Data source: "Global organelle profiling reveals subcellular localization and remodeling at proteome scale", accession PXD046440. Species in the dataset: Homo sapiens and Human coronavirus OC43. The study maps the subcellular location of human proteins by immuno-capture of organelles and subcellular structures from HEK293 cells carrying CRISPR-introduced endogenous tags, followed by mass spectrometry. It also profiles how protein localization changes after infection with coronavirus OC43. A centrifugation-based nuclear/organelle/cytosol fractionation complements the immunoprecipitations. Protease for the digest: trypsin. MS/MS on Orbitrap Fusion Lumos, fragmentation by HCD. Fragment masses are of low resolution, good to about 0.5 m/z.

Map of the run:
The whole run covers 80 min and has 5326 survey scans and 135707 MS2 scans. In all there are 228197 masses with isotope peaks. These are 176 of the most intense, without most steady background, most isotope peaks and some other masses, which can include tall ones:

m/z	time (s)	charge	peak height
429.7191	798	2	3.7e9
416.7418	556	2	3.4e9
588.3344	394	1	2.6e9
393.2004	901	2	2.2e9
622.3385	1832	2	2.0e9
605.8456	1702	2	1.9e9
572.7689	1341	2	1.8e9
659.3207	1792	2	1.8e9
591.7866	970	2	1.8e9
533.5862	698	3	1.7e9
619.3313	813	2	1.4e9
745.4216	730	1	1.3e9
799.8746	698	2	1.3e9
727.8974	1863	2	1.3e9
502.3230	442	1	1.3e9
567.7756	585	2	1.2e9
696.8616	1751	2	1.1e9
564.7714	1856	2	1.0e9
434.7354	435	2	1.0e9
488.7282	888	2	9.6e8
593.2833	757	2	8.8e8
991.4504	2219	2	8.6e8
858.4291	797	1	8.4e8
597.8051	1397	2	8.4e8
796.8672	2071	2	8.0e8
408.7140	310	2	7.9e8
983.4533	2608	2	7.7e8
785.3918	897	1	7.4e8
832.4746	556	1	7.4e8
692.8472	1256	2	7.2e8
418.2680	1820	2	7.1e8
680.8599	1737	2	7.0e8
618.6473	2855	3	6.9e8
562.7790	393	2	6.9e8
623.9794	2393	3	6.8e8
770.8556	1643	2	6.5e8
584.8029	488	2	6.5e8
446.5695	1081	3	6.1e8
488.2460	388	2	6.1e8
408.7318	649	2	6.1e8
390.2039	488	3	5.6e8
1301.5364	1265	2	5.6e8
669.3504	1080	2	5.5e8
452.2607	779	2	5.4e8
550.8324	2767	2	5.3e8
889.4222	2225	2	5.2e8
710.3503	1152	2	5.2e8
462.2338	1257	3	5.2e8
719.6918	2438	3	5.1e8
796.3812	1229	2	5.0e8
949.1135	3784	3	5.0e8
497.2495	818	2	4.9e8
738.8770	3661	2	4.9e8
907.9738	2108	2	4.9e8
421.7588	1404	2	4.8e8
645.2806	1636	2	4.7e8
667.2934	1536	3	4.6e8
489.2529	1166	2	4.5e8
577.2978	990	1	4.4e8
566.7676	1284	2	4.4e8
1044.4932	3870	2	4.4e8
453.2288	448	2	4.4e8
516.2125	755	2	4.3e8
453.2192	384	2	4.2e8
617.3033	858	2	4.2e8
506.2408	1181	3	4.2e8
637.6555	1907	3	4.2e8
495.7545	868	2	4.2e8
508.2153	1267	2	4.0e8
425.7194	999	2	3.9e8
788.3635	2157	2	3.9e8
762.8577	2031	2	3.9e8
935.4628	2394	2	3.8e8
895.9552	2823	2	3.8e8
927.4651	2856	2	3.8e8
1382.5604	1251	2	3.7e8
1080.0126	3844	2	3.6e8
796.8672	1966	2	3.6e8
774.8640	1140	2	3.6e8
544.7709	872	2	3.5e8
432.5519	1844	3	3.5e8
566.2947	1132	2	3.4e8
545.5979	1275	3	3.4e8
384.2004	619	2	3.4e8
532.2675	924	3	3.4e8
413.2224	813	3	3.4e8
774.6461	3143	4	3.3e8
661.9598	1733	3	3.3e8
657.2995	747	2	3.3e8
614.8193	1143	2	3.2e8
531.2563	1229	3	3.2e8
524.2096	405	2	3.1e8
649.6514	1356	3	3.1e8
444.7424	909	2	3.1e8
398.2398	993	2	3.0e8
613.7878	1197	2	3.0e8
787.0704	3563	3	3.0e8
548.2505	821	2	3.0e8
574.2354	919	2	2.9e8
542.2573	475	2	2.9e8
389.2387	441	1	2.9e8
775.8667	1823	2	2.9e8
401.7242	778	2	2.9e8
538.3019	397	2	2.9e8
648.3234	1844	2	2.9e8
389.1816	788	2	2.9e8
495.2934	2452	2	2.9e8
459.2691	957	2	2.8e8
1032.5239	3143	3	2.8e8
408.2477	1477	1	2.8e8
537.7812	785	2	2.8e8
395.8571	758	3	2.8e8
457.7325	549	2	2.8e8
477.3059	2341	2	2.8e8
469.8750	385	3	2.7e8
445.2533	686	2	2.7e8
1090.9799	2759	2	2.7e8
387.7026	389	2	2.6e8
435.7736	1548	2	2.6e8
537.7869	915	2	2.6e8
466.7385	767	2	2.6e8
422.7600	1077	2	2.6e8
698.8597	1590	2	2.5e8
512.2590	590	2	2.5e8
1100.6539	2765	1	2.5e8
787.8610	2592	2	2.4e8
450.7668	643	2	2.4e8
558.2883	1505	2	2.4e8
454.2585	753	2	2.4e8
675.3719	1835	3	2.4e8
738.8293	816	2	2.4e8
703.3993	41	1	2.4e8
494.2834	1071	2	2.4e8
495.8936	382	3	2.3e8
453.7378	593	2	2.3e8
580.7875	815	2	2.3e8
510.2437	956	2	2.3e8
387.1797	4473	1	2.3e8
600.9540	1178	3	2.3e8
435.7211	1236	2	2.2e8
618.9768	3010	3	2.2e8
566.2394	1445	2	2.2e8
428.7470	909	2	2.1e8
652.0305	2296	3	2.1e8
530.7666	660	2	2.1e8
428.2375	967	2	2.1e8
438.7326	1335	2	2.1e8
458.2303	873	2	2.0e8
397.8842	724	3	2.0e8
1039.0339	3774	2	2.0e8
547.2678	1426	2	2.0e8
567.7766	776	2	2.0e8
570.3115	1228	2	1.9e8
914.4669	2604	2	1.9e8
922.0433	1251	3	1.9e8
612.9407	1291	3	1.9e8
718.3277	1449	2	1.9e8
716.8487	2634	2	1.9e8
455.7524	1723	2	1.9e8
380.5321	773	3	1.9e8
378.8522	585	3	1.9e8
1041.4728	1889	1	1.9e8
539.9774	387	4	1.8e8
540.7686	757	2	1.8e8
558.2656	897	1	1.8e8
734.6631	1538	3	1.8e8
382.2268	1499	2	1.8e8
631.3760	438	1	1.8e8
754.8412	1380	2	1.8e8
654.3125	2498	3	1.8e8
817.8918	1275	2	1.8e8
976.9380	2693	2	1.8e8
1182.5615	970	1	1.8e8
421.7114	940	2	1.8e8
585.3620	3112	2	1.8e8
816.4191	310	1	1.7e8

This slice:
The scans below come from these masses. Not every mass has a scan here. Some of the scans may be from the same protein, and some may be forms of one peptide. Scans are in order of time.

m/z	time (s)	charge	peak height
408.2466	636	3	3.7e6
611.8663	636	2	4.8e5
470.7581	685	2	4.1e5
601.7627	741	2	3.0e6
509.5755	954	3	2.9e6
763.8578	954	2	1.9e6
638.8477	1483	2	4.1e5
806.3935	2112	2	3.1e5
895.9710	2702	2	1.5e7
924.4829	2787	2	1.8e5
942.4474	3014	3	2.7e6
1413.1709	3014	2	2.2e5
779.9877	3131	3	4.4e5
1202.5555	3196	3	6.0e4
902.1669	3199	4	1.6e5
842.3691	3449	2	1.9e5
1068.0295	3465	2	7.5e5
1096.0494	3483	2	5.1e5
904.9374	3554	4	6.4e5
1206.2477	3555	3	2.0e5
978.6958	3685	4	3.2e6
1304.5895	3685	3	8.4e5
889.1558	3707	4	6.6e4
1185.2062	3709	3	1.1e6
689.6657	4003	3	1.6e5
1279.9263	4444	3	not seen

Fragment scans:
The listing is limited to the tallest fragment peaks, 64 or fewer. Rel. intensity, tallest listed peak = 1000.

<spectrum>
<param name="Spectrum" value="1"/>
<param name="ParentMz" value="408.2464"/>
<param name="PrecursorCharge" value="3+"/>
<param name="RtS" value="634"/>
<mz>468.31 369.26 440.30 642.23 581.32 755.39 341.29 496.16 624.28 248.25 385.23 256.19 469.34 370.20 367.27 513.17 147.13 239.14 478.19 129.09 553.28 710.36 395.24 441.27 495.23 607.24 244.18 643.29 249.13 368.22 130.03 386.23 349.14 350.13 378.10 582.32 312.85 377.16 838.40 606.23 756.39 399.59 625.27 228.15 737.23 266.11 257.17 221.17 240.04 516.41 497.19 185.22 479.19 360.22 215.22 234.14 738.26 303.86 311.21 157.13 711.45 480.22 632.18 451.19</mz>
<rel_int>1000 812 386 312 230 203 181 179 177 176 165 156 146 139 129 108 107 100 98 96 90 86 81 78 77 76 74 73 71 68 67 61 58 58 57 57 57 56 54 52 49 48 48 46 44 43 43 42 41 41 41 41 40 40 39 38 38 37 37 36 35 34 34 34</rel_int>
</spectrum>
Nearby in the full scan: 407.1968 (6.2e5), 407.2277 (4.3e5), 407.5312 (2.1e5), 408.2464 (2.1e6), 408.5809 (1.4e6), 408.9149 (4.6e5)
Proposed peptide: RVLVLEQHTK
Confidence: 0.99
Protein: All-trans-retinol 13,14-reductase (RETSAT, Q6NUM9)
Fragment annotation: b4 = 468.31; b3 = 369.26; a4 = 440.30; y5 = 642.23; b5 = 581.32; y6 = 755.39; a3 = 341.29; y4-NH3 = 496.16; y5-H2O = 624.28; y2 = 248.25; y3 = 385.23; b2 = 256.19; b4+i = 469.34; b3+i = 370.20; y3-H2O = 367.27; y4 = 513.17; y1 = 147.13; b2-NH3 = 239.14; a1 or y1-H2O = 129.09; b6 = 710.36; y4-H2O = 495.23; y5+i = 643.29; y3+i = 386.23; b5+i = 582.32; y6+i = 756.39; a2 = 228.15; y4-NH3+i = 497.19; b6+i = 711.45

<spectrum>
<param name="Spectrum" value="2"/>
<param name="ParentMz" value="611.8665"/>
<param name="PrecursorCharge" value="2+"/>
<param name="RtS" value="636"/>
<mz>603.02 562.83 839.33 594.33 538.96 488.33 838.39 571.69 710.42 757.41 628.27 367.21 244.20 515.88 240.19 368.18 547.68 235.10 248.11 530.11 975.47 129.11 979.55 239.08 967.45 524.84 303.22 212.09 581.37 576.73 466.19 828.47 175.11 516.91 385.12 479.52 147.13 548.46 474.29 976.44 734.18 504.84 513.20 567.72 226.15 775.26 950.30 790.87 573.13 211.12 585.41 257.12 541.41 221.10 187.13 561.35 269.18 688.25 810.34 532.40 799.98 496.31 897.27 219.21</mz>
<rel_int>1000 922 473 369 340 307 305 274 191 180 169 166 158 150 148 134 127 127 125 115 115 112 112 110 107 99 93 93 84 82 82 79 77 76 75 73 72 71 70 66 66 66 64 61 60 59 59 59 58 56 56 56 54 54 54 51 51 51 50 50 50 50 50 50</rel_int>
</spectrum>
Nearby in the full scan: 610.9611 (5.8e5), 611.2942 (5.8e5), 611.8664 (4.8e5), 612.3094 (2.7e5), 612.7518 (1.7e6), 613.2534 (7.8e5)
Same neutral mass as scan 1, at another charge and at about the same time. The peaks in common include that scan's b5, b6, y1, y2, y3 and y4.
Proposed peptide: RVLVLEQHTK
Confidence: 0.99
Protein: All-trans-retinol 13,14-reductase (RETSAT, Q6NUM9)
Fragment annotation: parent-H2O²⁺ = 603.02; b9²⁺ = 538.96; b8²⁺ = 488.33; b7 = 838.39; b6 = 710.42; y3-H2O = 367.21; y2 = 248.11; b8 = 975.47; a1 or y1-H2O = 129.11; b2-NH3 = 239.08; y8 = 967.45; y9-H2O²⁺ = 524.84; b5 = 581.37; y3 = 385.12; y1 = 147.13; b8+i = 976.44; y4 = 513.20

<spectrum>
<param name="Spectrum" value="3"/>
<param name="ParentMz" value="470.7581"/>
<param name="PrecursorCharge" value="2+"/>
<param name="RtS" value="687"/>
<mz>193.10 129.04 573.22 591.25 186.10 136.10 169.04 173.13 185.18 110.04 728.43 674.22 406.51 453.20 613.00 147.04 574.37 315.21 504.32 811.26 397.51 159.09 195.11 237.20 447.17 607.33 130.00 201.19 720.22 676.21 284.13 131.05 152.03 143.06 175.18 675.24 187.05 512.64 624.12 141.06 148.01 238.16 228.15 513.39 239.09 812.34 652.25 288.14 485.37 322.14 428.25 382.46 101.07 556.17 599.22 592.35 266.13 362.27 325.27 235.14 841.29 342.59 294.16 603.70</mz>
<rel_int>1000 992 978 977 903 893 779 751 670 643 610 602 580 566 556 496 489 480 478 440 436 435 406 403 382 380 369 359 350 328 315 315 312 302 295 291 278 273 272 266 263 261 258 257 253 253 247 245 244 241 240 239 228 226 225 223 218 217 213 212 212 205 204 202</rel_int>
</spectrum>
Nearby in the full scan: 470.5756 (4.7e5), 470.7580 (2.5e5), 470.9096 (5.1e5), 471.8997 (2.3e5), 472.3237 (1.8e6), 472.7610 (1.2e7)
Proposed peptide: VLESIDHK
Confidence: 0.90
Protein: Probable ATP-dependent RNA helicase DHX34 (DHX34, Q14147)
Fragment annotation: y1-H2O = 129.04; a2 = 185.18; imm. H = 110.04; y6 = 728.43; y1 = 147.04; b2-H2O = 195.11; y2 = 284.13; y5 = 599.22; y2-H2O = 266.13; y7 = 841.29

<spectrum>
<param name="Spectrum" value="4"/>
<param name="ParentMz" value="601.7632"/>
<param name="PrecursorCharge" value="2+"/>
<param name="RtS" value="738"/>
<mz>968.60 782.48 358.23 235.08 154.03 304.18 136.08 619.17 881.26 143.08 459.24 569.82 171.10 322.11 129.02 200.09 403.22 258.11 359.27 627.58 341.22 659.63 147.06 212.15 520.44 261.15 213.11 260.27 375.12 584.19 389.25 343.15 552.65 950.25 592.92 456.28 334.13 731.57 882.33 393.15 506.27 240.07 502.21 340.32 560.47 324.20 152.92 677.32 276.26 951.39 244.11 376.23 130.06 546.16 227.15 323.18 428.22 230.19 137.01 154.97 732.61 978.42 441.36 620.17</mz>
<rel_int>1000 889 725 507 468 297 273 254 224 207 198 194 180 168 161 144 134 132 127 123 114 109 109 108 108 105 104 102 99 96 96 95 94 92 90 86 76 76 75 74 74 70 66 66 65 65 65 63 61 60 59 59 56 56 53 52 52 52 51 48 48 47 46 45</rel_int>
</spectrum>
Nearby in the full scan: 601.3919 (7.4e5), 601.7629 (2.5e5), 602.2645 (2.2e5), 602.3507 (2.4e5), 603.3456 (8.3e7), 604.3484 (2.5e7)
Proposed peptide: SM(+15.99)SVYC(+57.02)TPNK
Confidence: 0.99
Protein: Sarcoplasmic/endoplasmic reticulum calcium ATPase 2 (ATP2A2, P16615)
Fragment annotation: y8 = 968.60; y6 = 782.48; y3 = 358.23; b2 = 235.08; b3-H2O = 304.18; imm. Y = 136.08; y5 = 619.17; y7 = 881.26; y4 = 459.24; b3 = 322.11; y1-H2O = 129.02; b4-H2O = 403.22; y3+i = 359.27; y3-NH3 = 341.22; y1 = 147.06; y2 = 261.15; b5 = 584.19; parent-H2O²⁺ = 592.92; y7+i = 882.33; a4 = 393.15; y3-H2O = 340.32; y2-NH3 = 244.11; y5+i = 620.17

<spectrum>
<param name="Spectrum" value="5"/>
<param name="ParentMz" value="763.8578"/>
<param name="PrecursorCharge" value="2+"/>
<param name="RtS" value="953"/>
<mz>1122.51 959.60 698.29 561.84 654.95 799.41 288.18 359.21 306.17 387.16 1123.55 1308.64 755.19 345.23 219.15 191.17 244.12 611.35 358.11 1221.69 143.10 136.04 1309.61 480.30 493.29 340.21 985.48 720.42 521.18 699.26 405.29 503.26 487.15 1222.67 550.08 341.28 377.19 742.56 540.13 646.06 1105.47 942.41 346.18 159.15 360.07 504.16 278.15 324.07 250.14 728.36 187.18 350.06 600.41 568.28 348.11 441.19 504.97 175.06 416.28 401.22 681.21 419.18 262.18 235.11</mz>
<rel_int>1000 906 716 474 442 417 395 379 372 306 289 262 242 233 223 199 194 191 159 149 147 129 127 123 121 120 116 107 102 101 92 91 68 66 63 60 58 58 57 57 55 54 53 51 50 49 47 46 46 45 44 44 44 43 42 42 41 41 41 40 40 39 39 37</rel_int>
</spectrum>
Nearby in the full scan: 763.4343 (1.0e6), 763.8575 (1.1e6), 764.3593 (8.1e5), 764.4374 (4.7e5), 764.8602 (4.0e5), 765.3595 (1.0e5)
Proposed peptide: SMSVYC(+57.02)TPNKPSR
Confidence: 0.99
Protein: Sarcoplasmic/endoplasmic reticulum calcium ATPase 2 (ATP2A2, P16615)
Fragment annotation: y9 = 1122.51; y8 = 959.60; y6 = 698.29; y9²⁺ = 561.84; y11²⁺ = 654.95; y7 = 799.41; b3-H2O = 288.18; y3 = 359.21; b3 = 306.17; b4-H2O = 387.16; y9+i = 1123.55; y11 = 1308.64; parent-H2O²⁺ = 755.19; b2 = 219.15; a2 = 191.17; y2-H2O = 244.12; y10²⁺ = 611.35; y10 = 1221.69; imm. Y = 136.04; y11+i = 1309.61; y8²⁺ = 480.30; y12²⁺ = 720.42; y6+i = 699.26; b4 = 405.29; y4 = 487.15; y10+i = 1222.67; b5-H2O = 550.08; a4 = 377.19; a5 = 540.13; y9-NH3 = 1105.47; y8-NH3 = 942.41; y3+i = 360.07; a3 = 278.15; b6 = 728.36; b5 = 568.28; y1 = 175.06; y2 = 262.18

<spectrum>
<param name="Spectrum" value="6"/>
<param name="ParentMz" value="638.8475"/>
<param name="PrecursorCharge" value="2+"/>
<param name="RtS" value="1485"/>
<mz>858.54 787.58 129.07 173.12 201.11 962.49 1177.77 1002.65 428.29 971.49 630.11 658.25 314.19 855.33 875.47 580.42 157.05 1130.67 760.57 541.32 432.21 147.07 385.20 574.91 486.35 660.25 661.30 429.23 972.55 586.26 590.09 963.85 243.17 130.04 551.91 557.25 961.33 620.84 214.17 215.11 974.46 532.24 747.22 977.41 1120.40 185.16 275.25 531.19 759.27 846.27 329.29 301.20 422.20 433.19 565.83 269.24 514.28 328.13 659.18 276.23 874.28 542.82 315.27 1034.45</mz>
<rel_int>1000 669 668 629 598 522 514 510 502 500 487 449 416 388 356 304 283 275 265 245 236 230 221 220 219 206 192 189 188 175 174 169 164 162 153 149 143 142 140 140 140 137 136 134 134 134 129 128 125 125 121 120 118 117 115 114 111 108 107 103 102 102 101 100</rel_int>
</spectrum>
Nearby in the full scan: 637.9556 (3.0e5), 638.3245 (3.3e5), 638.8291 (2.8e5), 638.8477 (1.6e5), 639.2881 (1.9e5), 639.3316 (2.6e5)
Proposed peptide: KLEDLQQFQK
Confidence: 0.55
Protein: YEATS domain-containing protein 2 (YEATS2, Q9ULM3), if the peptide is right
Fragment annotation: y1-H2O = 129.07; b8 = 1002.65; b7²⁺ = 428.29; parent-H2O²⁺ = 630.11; b7 = 855.33; b9 = 1130.67; y1 = 147.07; y9²⁺ = 574.91; b4 = 486.35; a2 = 214.17; y2 = 275.25; y3 = 422.20

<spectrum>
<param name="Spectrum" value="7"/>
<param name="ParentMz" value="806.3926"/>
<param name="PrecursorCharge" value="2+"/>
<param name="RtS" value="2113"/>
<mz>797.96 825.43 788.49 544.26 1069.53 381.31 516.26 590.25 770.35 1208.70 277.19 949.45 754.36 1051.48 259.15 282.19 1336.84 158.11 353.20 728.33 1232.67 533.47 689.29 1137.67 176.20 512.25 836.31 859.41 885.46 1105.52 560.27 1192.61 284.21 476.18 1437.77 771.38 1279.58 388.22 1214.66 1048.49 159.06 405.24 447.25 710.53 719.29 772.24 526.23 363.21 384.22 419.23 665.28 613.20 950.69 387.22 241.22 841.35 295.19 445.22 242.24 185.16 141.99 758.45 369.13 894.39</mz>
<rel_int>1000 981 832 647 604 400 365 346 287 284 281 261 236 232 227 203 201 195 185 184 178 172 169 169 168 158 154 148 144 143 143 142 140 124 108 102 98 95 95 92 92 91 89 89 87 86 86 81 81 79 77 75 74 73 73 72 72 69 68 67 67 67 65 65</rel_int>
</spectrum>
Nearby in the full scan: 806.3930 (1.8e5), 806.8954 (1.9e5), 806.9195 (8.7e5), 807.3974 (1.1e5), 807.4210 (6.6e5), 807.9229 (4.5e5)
Proposed peptide: SSGTSSGVLM(+15.99)VGPNFR
Confidence: 0.99
Protein: Casein kinase I isoform gamma-2 (CSNK1G2, P78368)
Fragment annotation: y4-NH3 = 516.26; y5 = 590.25; y8 = 949.45; a12 = 1051.48; y4 = 533.47; y6 = 689.29; y7 = 836.31; y10 = 1105.52; y11 = 1192.61; y14 or b15 = 1437.77; y12 = 1279.58; y9 = 1048.49; y14²⁺ = 719.29; y3-NH3 = 419.23; b9-H2O = 758.45

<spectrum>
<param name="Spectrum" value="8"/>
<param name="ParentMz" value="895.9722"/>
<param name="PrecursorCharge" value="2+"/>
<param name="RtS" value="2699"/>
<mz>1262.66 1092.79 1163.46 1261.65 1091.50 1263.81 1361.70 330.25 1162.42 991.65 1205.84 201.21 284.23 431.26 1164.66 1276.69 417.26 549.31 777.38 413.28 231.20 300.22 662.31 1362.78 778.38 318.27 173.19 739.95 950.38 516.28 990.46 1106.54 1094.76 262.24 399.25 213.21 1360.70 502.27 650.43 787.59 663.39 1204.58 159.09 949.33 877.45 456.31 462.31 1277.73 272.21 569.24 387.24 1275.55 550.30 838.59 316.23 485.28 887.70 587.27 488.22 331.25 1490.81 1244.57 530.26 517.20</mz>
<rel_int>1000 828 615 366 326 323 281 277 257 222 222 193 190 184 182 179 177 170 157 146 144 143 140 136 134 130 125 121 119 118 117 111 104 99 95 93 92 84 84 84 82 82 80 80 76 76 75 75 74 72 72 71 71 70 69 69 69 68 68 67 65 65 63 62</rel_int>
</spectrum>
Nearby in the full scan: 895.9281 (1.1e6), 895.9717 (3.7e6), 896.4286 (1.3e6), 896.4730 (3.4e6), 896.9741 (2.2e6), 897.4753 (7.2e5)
Proposed peptide: ISTEVGITNVDLSTVDK
Confidence: 0.99
Protein: Dolichyl-diphosphooligosaccharide--protein glycosyltransferase subunit 2 (RPN2, P04844)
Fragment annotation: y12 = 1261.65; y10 = 1091.50; b2 = 201.21; b3-H2O = 284.23; b4 = 431.26; y5 = 549.31; y7 = 777.38; b4-H2O = 413.28; y6 = 662.31; a2 = 173.19; y9 = 990.46; y2 = 262.24; y13 = 1360.70; a5 = 502.27; y11 = 1204.58; y4 = 462.31; b6-H2O = 569.24; y5+i = 550.30; b6 = 587.27; y12-NH3 = 1244.57; b5 = 530.26

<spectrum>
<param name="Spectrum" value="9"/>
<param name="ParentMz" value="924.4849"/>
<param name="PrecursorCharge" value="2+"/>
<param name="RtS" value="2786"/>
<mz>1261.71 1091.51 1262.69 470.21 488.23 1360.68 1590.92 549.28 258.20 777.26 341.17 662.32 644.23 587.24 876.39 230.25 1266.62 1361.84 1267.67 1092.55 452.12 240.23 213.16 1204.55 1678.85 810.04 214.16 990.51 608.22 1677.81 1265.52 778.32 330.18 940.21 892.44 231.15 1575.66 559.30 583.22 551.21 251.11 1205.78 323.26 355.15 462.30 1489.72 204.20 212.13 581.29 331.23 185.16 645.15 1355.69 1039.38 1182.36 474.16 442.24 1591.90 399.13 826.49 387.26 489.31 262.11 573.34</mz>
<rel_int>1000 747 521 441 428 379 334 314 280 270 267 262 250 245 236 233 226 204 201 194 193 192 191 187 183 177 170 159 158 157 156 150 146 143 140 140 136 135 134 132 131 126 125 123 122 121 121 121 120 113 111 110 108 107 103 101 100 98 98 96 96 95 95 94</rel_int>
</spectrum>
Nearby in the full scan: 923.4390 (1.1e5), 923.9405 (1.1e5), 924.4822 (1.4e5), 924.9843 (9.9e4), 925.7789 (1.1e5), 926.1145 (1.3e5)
Relative to scan 8, the neutral mass is about 57.03 Da heavier. Recurring here: that scan's y5, y6, y7, y9, y10, y11, y12 and y13. Shifted by that mass: scan 8's b2 to 258.20, b4 to 488.23, b5 to 587.24, b6 to 644.23.
Proposed peptide: (+57.02)-ISTEVGITNVDLSTVDK
Confidence: 0.85
Protein: Dolichyl-diphosphooligosaccharide--protein glycosyltransferase subunit 2 (RPN2, P04844)
Fragment annotation: y12 = 1261.71; y10 = 1091.51; y12+i = 1262.69; b4-H2O = 470.21; b4 = 488.23; y13 = 1360.68; y15 = 1590.92; y5 = 549.28; b2 = 258.20; y7 = 777.26; b3-H2O = 341.17; y6 = 662.32; b6 = 644.23; b5 = 587.24; y8 = 876.39; a2 = 230.25; y13+i = 1361.84; y10+i = 1092.55; b2-H2O = 240.23; y11 = 1204.55; y16+i = 1678.85; y9 = 990.51; y16 = 1677.81; y7+i = 778.32; a5 = 559.30; y4 = 462.30; y14 = 1489.72; b6+i = 645.15; y15+i = 1591.90; b4+i = 489.31; y2 = 262.11

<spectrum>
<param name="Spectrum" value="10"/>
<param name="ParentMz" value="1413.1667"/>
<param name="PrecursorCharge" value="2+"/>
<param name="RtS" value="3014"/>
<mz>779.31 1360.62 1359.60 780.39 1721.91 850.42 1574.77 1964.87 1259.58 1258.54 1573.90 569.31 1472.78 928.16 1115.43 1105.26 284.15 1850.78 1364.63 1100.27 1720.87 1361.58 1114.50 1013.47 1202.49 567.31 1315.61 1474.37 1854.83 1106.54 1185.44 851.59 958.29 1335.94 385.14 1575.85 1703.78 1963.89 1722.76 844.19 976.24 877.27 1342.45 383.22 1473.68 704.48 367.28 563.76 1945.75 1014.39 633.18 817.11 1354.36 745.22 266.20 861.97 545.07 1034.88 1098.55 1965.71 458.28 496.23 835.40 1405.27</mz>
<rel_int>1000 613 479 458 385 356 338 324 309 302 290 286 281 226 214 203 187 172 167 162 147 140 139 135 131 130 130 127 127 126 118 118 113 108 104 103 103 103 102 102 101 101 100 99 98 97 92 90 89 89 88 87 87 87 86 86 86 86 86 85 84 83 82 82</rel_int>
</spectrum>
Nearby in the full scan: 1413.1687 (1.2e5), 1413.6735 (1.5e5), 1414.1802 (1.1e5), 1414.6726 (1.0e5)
Proposed peptide: VEGDTC(+57.02)SLNEFTITGSTYAPIGEVHK
Confidence: 0.99
Protein: Sarcoplasmic/endoplasmic reticulum calcium ATPase 2 (ATP2A2, P16615)
Fragment annotation: y7 = 779.31; y13 = 1359.60; y7+i = 780.39; y8 = 850.42; y15+i = 1574.77; y12 = 1258.54; y15 = 1573.90; y5 = 569.31; y14 = 1472.78; b10 = 1105.26; y2 = 284.15; y16 = 1720.87; y10 = 1114.50; y9 = 1013.47; y8+i = 851.59; b9-H2O = 958.29; y16-NH3 = 1703.78; y18 = 1963.89; b9 = 976.24; y3 = 383.22; y14+i = 1473.68; y9+i = 1014.39

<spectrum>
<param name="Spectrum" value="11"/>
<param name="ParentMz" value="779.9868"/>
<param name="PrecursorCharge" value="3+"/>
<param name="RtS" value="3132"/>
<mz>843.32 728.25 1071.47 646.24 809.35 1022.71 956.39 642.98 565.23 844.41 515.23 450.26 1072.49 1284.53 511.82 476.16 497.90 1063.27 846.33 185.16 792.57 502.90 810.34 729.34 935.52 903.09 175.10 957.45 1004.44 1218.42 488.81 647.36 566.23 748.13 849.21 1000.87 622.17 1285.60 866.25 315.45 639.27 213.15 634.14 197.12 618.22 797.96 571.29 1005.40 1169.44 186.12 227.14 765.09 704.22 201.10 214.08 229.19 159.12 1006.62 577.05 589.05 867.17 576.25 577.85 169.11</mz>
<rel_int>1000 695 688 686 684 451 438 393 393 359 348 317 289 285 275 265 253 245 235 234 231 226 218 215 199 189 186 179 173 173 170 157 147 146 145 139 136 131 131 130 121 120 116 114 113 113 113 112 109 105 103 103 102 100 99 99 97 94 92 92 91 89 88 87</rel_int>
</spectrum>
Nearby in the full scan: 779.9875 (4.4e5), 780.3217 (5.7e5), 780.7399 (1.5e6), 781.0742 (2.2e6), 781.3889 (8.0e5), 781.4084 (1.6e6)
Proposed peptide: RSAAEMYGS(+79.97)SFDLDYDFQR
Confidence: 0.55
Close rivals: RSAAEMYGSS(+79.97)FDLDYDFQR (0.40)
Protein: a variant or close relative of Heterogeneous nuclear ribonucleoproteins C1/C2 (HNRNPC, P07910)
Fragment annotation for the first candidate: y6 = 843.32; y5 = 728.25; y8 = 1071.47; b6 = 646.24; b7 = 809.35; y7 = 956.39; b12-H3PO4²⁺ = 642.98; y4 = 565.23; y6+i = 844.41; b5 = 515.23; y3 = 450.26; y8+i = 1072.49; b12-H3PO4 = 1284.53; b10-H3PO4²⁺ = 511.82; b7+i = 810.34; y5+i = 729.34; y1 = 175.10; y7+i = 957.45; y9 = 1218.42; b6+i = 647.36; y4+i = 566.23; b13²⁺ = 748.13; b12-H3PO4+i = 1285.60; b8 = 866.25; b11²⁺ = 634.14; a6 = 618.22; y13-H3PO4²⁺ = 797.96; b11-H3PO4 = 1169.44; b8+i = 867.17

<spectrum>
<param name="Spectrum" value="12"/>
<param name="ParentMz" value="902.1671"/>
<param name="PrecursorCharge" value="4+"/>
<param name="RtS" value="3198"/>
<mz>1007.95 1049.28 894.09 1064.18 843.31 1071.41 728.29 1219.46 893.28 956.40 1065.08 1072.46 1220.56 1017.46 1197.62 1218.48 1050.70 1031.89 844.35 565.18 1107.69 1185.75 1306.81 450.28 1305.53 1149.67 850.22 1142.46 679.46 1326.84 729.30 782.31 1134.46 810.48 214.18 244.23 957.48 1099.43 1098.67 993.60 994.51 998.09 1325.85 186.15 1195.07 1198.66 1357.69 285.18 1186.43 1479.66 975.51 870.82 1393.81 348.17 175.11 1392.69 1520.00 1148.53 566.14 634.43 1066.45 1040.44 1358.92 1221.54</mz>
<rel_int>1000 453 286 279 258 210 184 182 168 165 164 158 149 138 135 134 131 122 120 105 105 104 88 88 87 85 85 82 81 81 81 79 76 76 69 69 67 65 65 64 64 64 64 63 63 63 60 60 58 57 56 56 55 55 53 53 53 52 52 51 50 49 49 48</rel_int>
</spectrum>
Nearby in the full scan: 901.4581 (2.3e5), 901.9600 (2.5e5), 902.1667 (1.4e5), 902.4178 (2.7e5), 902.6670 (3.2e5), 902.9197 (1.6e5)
Proposed peptide: RSAAEM(+15.99)YGSVTEHPSPSPLLSSSFDLDYDFQR
Confidence: 0.99
Protein: Heterogeneous nuclear ribonucleoproteins C1/C2 (HNRNPC, P07910)
Fragment annotation: b19²⁺ = 1007.95; b20²⁺ = 1064.18; y6 = 843.31; y8 = 1071.41; y5 = 728.29; y21²⁺ = 1219.46; y7 = 956.40; y8+i = 1072.46; y9 = 1218.48; y6+i = 844.35; y4 = 565.18; b21²⁺ = 1107.69; b23-H2O²⁺ = 1185.75; y3 = 450.28; y10 = 1305.53; b22-NH3²⁺ or b22-H2O²⁺ = 1142.46; y5+i = 729.30; b15²⁺ = 810.48; b2 = 244.23; y7+i = 957.48; b21-H2O²⁺ = 1098.67; b25²⁺ = 1325.85; y2-H2O = 285.18; y12 = 1479.66; y11+i = 1393.81; y1 = 175.11; y11 = 1392.69; y4+i = 566.14; a10 = 1040.44

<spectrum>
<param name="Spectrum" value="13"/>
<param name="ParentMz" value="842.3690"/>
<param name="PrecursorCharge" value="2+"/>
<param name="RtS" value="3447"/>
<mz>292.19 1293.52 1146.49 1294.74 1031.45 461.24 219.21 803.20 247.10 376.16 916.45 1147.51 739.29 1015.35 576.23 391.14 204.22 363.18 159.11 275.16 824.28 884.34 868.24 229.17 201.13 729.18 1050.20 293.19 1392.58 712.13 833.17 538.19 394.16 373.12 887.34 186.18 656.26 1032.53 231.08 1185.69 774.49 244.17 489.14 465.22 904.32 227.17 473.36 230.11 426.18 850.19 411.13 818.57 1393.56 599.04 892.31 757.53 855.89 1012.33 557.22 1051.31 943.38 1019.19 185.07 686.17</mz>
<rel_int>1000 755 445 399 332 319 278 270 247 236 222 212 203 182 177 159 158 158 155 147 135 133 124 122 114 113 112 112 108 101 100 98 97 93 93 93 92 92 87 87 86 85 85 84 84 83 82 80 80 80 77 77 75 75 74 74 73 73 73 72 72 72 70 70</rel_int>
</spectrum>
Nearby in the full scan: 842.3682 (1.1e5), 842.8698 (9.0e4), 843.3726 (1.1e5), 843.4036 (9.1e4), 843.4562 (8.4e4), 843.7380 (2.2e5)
Proposed peptide: SGFVFDYEYDWAGK
Confidence: 0.99
Protein: Casein kinase I isoform gamma-2 (CSNK1G2, P78368)
Fragment annotation: b3 = 292.19; y10 = 1293.52; y9 = 1146.49; y8 = 1031.45; y4 = 461.24; y9+i = 1147.51; y6 = 739.29; y5 = 576.23; b4 = 391.14; y2 = 204.22; a4 = 363.18; imm. W = 159.11; y3 = 275.16; y7 = 868.24; y11 = 1392.58; parent-H2O²⁺ = 833.17; b5 = 538.19; b4-H2O = 373.12; y2-H2O = 186.18; y8+i = 1032.53; y11+i = 1393.56

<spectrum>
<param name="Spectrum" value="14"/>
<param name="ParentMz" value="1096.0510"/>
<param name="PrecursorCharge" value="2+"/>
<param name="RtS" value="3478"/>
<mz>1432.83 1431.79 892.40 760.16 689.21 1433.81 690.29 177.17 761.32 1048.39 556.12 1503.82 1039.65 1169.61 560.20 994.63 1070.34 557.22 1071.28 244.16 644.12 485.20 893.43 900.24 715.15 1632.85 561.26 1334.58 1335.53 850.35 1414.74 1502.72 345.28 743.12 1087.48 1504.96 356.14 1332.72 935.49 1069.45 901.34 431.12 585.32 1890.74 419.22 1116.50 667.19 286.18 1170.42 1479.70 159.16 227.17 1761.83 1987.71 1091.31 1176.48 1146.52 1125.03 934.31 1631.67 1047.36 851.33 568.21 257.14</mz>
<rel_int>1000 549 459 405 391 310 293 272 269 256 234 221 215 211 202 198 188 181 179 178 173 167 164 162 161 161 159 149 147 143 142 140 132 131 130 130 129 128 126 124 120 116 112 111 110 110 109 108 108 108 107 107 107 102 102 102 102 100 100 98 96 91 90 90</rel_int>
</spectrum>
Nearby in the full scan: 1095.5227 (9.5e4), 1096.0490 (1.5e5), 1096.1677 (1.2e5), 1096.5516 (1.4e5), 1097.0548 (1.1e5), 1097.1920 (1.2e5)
Proposed peptide: (+57.02)-FPEEEAPSTVLSQNLFTPK
Confidence: 0.75
Protein: Dolichyl-diphosphooligosaccharide--protein glycosyltransferase subunit 2 (RPN2, P04844), if the peptide is right
Fragment annotation: y13 = 1431.79; b6 = 760.16; b5 = 689.21; a1 = 177.17; b4 = 560.20; y2 = 244.16; y12 = 1334.58; y12+i = 1335.53; y13-NH3 = 1414.74; y14 = 1502.72; y3 = 345.28; b3 = 431.12; a10 = 1116.50; y2-NH3 = 227.17; y10 = 1146.52

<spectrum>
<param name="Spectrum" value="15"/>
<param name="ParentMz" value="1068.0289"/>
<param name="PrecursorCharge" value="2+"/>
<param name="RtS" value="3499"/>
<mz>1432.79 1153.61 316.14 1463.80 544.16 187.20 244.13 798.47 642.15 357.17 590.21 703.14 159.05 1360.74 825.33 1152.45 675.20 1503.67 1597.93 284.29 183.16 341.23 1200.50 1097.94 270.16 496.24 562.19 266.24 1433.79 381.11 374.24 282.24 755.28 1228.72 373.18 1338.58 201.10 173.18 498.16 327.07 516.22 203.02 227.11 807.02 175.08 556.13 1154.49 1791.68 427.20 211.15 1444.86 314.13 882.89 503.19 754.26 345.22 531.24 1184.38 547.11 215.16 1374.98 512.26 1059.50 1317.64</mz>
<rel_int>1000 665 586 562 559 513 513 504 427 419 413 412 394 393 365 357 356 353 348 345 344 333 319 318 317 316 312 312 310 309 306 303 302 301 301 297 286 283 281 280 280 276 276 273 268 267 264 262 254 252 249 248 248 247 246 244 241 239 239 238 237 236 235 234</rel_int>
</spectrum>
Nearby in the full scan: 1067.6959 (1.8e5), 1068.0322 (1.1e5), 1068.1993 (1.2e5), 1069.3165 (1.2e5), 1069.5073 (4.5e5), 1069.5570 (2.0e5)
Proposed peptide: FPEEEAPSTVLSQN(+0.98)LFTPK
Confidence: 0.50
Close rivals: FPEEEAPSTVLSQ(+0.98)NLFTPK (0.25)
Protein: Dolichyl-diphosphooligosaccharide--protein glycosyltransferase subunit 2 (RPN2, P04844), if the peptide is right
Fragment annotation for the first candidate: y13 = 1432.79; y2 = 244.13; b6 = 703.14; a6 = 675.20; y14 = 1503.67; b11 = 1200.50; y13+i = 1433.79; b3 = 374.24; y3-H2O = 327.07; b2-H2O or y2-NH3 = 227.11; b4 = 503.19; y3 = 345.22; y12-H2O = 1317.64

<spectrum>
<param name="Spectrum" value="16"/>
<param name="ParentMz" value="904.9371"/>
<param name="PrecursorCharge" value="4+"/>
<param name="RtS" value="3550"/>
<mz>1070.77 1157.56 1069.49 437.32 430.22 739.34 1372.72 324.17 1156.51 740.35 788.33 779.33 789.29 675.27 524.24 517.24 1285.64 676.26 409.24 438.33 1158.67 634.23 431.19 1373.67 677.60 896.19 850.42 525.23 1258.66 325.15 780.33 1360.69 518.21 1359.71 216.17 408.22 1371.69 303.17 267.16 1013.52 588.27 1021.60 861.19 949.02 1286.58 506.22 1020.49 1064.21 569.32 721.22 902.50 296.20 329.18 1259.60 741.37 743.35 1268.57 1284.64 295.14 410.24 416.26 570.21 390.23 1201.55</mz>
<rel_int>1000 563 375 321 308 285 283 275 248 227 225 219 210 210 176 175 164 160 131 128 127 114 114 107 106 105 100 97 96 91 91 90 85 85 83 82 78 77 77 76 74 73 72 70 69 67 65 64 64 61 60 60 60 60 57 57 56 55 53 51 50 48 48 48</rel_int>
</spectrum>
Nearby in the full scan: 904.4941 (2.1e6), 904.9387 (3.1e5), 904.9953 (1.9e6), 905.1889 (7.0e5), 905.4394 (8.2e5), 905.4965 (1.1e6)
Relative to scan 10, the neutral mass is about 791.40 Da heavier. Shared peaks include scan 10's y5, y7, y8, y9, y12 and y13.
Proposed peptide: M(+15.99)FILDRVEGDTC(+57.02)SLNEFTITGSTYAPIGEVHK
Confidence: 0.90
Protein: Sarcoplasmic/endoplasmic reticulum calcium ATPase 2 (ATP2A2, P16615)
Fragment annotation: y29³⁺ = 1070.77; y31³⁺ or b31³⁺ = 1157.56; b7-H2O²⁺ = 437.32; y7 = 779.33; y8 = 850.42; y12 = 1258.66; y7+i = 780.33; y13+i = 1360.69; y13 = 1359.71; b3 = 408.22; y9 = 1013.52; y16²⁺ = 861.19; b16²⁺ = 949.02; b8 = 1020.49; y5 = 569.32; y12+i = 1259.60; b2 = 295.14; y11 = 1201.55

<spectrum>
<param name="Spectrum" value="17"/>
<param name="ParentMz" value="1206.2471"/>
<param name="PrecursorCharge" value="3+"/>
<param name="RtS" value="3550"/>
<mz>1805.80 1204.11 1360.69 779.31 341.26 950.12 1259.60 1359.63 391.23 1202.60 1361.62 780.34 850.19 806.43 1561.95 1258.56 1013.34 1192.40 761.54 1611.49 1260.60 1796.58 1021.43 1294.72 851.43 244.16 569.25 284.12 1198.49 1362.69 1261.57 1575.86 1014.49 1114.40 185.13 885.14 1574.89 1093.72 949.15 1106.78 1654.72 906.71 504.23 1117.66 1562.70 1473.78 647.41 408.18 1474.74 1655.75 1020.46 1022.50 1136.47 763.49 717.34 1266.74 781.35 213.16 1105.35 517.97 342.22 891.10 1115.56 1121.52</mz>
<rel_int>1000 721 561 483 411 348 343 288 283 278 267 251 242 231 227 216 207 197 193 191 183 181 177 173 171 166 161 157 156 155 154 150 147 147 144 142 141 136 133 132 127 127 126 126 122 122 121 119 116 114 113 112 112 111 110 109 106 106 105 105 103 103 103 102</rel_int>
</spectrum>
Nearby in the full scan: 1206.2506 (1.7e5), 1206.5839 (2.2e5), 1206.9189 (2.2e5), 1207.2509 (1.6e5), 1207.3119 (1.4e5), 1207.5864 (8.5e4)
Same neutral mass as scan 16, in a different charge state and at about the same time. Recurring here: scan 16's b8, b16²⁺, y5, y7, y8, y9, y12 and y13.
Proposed peptide: M(+15.99)FILDRVEGDTC(+57.02)SLNEFTITGSTYAPIGEVHK
Confidence: 0.99
Protein: Sarcoplasmic/endoplasmic reticulum calcium ATPase 2 (ATP2A2, P16615)
Fragment annotation: y22-H2O²⁺ = 1204.11; y7 = 779.31; y13 = 1359.63; y7+i = 780.34; y8 = 850.19; y12 = 1258.56; y9 = 1013.34; b10 = 1192.40; y5 = 569.25; y2 = 284.12; y9+i = 1014.49; y10 = 1114.40; b16²⁺ = 949.15; b11²⁺ = 647.41; b3 = 408.18; b8 = 1020.46; y10+i = 1115.56

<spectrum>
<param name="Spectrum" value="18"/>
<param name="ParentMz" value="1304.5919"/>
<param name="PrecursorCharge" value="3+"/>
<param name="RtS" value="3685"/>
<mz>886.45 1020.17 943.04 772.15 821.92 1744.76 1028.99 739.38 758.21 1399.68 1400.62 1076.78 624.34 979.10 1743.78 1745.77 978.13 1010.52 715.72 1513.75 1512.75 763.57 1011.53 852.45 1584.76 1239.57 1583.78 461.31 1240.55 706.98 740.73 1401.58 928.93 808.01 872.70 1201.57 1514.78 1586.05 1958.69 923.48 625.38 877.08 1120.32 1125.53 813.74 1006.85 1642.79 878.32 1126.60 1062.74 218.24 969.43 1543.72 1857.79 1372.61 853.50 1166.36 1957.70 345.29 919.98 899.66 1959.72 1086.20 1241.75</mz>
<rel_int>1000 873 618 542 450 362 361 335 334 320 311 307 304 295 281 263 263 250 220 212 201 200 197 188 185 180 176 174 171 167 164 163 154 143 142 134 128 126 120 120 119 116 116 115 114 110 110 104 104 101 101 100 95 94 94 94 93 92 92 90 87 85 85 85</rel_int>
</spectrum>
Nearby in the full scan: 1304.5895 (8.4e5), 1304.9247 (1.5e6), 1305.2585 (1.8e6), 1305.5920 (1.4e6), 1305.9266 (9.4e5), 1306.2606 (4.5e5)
Proposed peptide: DDKPVNC(+57.02)HQYDGLVELATIC(+57.02)ALC(+57.02)NDSALDYNEAK
Confidence: 0.99
Protein: Sarcoplasmic/endoplasmic reticulum calcium ATPase 2 (ATP2A2, P16615)
Fragment annotation: b13²⁺ = 772.15; y15+i = 1744.76; y6 = 739.38; y12 = 1399.68; y12+i = 1400.62; y5 = 624.34; y15 = 1743.78; b17²⁺ = 978.13; y9 = 1010.52; y13+i = 1513.75; y13 = 1512.75; y9+i = 1011.53; y7 = 852.45; y14+i = 1584.76; y11 = 1239.57; y14 = 1583.78; y4 = 461.31; y16²⁺ = 928.93; y15²⁺ = 872.70; y8 = 923.48; y5+i = 625.38; y10 = 1125.53; y10+i = 1126.60; y19-H2O²⁺ = 1062.74; y2 = 218.24; b11 = 1372.61; y7+i = 853.50

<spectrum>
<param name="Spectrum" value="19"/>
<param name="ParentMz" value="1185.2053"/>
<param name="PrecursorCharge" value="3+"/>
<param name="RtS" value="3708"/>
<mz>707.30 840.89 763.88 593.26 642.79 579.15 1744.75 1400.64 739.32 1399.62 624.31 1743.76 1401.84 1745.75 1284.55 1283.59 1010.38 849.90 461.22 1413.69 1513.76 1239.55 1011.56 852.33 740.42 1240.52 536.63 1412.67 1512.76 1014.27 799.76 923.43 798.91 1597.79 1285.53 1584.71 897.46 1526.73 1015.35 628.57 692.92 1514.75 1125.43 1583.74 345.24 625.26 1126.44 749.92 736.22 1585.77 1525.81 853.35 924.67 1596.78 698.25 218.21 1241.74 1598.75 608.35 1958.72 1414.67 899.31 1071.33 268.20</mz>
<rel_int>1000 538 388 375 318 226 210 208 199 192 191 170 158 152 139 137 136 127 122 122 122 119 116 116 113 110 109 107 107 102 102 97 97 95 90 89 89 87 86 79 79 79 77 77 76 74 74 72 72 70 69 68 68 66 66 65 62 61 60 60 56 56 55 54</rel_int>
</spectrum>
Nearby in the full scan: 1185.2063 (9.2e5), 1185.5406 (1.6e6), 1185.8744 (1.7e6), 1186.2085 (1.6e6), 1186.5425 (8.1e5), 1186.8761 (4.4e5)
Against scan 18, this peptide measures about 358.16 Da lighter. Recurring here: scan 18's y8, y9, y10, y11, y12, y13, y14 and y15. Moved by the same mass, divided by the ion's charge: that scan's b11 to 1014.27 (b8 here), b13²⁺ to 593.26 (b10²⁺ here), b17²⁺ to 798.91 (b14²⁺ here).
Proposed peptide: PVNC(+57.02)HQYDGLVELATIC(+57.02)ALC(+57.02)NDSALDYNEAK
Confidence: 0.99
Protein: Sarcoplasmic/endoplasmic reticulum calcium ATPase 2 (ATP2A2, P16615)
Fragment annotation: b12²⁺ = 707.30; b15-H2O²⁺ or b15-NH3²⁺ = 840.89; b10²⁺ = 593.26; b11²⁺ = 642.79; y15+i = 1744.75; y25-H2O²⁺ = 1400.64; y6 = 739.32; y12 = 1399.62; y5 = 624.31; y15 = 1743.76; b11 = 1283.59; y9 = 1010.38; b15²⁺ = 849.90; y4 = 461.22; y13+i = 1513.76; y11 = 1239.55; y7 = 852.33; y6+i = 740.42; y11+i = 1240.52; b9²⁺ = 536.63; b12 = 1412.67; y13 = 1512.76; b8 = 1014.27; y8 = 923.43; b14²⁺ = 798.91; y14+i = 1584.71; y10 = 1125.43; y14 = 1583.74; y5+i = 625.26; b6 = 736.22; b13 = 1525.81; y7+i = 853.35; b14 = 1596.78; y2 = 218.21; b5 = 608.35; b7 = 899.31

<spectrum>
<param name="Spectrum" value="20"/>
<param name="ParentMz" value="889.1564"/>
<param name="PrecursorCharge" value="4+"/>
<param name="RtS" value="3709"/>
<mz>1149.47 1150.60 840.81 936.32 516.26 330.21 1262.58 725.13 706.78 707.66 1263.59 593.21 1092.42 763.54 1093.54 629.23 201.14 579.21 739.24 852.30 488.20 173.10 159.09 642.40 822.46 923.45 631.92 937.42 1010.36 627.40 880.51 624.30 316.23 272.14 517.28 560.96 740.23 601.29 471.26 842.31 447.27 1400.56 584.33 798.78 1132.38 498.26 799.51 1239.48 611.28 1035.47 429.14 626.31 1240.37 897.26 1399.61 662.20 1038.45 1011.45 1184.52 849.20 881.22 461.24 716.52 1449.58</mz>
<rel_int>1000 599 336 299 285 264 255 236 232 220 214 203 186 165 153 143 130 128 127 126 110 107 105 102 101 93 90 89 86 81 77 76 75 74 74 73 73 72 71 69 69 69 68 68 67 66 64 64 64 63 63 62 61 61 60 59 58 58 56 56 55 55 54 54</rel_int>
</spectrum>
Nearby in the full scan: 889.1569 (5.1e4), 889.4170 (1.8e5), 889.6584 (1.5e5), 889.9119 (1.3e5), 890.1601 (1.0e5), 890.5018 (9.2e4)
Same neutral mass as scan 19, in a different charge state and at about the same time. The peaks in common include scan 19's y4, y5, y6, y7, y8, y9, y11 and y12.
Proposed peptide: PVNC(+57.02)HQYDGLVELATIC(+57.02)ALC(+57.02)NDSALDYNEAK
Confidence: 0.99
Protein: Sarcoplasmic/endoplasmic reticulum calcium ATPase 2 (ATP2A2, P16615)
Fragment annotation: b20-H2O²⁺ or b20-NH3²⁺ = 1149.47; b15-H2O²⁺ or b15-NH3²⁺ = 840.81; y3-NH3 = 330.21; b12²⁺ = 706.78; b10²⁺ = 593.21; b13²⁺ = 763.54; y2-NH3 = 201.14; y6 = 739.24; y7 = 852.30; b11²⁺ = 642.40; y8 = 923.45; y9 = 1010.36; y5 = 624.30; y6+i = 740.23; b4 = 471.26; b14²⁺ = 798.78; y11 = 1239.48; y11+i = 1240.37; y12 = 1399.61; y9+i = 1011.45; b10 = 1184.52; y4 = 461.24

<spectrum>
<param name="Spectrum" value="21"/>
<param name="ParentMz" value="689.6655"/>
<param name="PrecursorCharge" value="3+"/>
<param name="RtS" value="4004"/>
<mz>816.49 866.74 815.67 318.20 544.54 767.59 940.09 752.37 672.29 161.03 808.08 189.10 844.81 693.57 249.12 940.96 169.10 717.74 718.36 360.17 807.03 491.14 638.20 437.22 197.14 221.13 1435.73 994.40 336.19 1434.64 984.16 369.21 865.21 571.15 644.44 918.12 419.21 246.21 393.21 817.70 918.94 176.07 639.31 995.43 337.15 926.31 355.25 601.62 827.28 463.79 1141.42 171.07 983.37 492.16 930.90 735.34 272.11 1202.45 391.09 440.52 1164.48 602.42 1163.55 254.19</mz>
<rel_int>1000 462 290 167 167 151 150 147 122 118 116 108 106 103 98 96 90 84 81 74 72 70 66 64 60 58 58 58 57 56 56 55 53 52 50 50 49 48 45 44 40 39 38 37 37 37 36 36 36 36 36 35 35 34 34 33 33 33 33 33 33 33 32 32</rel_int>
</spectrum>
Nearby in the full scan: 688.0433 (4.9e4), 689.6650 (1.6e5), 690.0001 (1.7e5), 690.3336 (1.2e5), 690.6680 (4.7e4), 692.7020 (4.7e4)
Proposed peptide: TSFTPVGDVFELNFMNVK, carrying a sodium ion in place of a proton (+21.982 Da) at an undetermined site
Confidence: 0.90
Protein: Dolichyl-diphosphooligosaccharide--protein glycosyltransferase subunit 2 (RPN2, P04844)
Fragment annotation: y15²⁺ = 866.74; y14²⁺ = 815.67; b3-H2O = 318.20; y13²⁺ = 767.59; y16²⁺ = 940.09; y6 = 752.37; b7-H2O = 672.29; a2 = 161.03; b2 = 189.10; y12²⁺ = 717.74; y3 = 360.17; y4 = 491.14; y5 = 638.20; b4 = 437.22; y12+i = 1435.73; y8 = 994.40; b3 = 336.19; y12 = 1434.64; b4-H2O = 419.21; y8+i = 995.43; b9 = 926.31; b8 = 827.28; b9²⁺ = 463.79; y9 = 1141.42; b2-H2O = 171.07; y17²⁺ = 983.37; y16-H2O²⁺ = 930.90; y6-NH3 = 735.34; b11 = 1202.45

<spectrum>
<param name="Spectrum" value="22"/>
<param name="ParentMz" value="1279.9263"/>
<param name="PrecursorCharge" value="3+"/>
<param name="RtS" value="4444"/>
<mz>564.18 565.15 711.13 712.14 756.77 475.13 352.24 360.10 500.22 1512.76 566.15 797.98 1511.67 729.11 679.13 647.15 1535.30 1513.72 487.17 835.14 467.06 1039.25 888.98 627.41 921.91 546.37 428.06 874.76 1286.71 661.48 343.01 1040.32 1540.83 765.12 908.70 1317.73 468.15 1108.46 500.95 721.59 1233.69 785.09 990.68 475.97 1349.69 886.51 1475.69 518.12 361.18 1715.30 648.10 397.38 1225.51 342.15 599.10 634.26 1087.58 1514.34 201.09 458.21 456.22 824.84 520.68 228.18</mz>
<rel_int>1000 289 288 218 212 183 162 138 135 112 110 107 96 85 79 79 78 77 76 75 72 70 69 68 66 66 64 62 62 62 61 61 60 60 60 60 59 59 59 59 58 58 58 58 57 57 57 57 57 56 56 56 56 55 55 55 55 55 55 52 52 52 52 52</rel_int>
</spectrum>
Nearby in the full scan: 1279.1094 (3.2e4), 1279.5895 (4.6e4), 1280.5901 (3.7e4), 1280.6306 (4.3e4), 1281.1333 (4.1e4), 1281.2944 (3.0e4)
Proposed peptide: unassigned

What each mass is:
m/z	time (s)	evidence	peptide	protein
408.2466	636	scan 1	RVLVLEQHTK	RETSAT
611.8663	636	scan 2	RVLVLEQHTK	RETSAT
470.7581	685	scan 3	VLESIDHK	DHX34
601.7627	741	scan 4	SM(+15.99)SVYC(+57.02)TPNK	ATP2A2
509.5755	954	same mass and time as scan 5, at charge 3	SMSVYC(+57.02)TPNKPSR	ATP2A2
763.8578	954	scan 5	SMSVYC(+57.02)TPNKPSR	ATP2A2
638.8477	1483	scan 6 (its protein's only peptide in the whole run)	KLEDLQQFQK (uncertain)	YEATS2, if the peptide is right (rests on one peptide)
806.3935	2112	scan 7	SSGTSSGVLM(+15.99)VGPNFR	CSNK1G2
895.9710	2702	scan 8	ISTEVGITNVDLSTVDK	RPN2
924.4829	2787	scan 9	(+57.02)-ISTEVGITNVDLSTVDK	RPN2
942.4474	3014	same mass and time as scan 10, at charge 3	VEGDTC(+57.02)SLNEFTITGSTYAPIGEVHK	ATP2A2
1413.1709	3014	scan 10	VEGDTC(+57.02)SLNEFTITGSTYAPIGEVHK	ATP2A2
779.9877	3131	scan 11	RSAAEMYGS(+79.97)SFDLDYDFQR (site uncertain)	a variant or close relative of HNRNPC
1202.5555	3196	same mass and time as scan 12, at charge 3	RSAAEM(+15.99)YGSVTEHPSPSPLLSSSFDLDYDFQR	HNRNPC
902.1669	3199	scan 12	RSAAEM(+15.99)YGSVTEHPSPSPLLSSSFDLDYDFQR	HNRNPC
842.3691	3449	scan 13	SGFVFDYEYDWAGK	CSNK1G2
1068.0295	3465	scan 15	FPEEEAPSTVLSQN(+0.98)LFTPK (uncertain)	RPN2, if the peptide is right
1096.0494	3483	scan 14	(+57.02)-FPEEEAPSTVLSQNLFTPK (uncertain)	RPN2, if the peptide is right
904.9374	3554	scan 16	M(+15.99)FILDRVEGDTC(+57.02)SLNEFTITGSTYAPIGEVHK	ATP2A2
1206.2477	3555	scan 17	M(+15.99)FILDRVEGDTC(+57.02)SLNEFTITGSTYAPIGEVHK	ATP2A2
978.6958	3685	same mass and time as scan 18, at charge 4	DDKPVNC(+57.02)HQYDGLVELATIC(+57.02)ALC(+57.02)NDSALDYNEAK	ATP2A2
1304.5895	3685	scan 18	DDKPVNC(+57.02)HQYDGLVELATIC(+57.02)ALC(+57.02)NDSALDYNEAK	ATP2A2
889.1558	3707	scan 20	PVNC(+57.02)HQYDGLVELATIC(+57.02)ALC(+57.02)NDSALDYNEAK	ATP2A2
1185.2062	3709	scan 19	PVNC(+57.02)HQYDGLVELATIC(+57.02)ALC(+57.02)NDSALDYNEAK	ATP2A2
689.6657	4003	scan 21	TSFTPVGDVFELNFMNVK, carrying a sodium ion in place of a proton (+21.982 Da) at an undetermined site	RPN2
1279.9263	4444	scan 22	unknown	-

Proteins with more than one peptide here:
- Scans 4, 5, 10, 16, 17, 18, 19 and 20: 6 peptides of Sarcoplasmic/endoplasmic reticulum calcium ATPase 2 (ATP2A2, P16615). These scans cover residues 366-431 and 493-505 of its 1042 residues.
- Scans 7 and 13: 2 peptides of Casein kinase I isoform gamma-2 (CSNK1G2, P78368). These scans cover residues 32-47 and 319-332 of its 415 residues.
- Scans 8, 9 and 21: 2 peptides of Dolichyl-diphosphooligosaccharide--protein glycosyltransferase subunit 2 (RPN2, P04844). These scans cover residues 323-340 and 369-385 of its 631 residues. Scans 14 and 15 may belong here too.
- Scans 11 and 12: 2 peptides of Heterogeneous nuclear ribonucleoproteins C1/C2 (HNRNPC, P07910) or of its close relatives.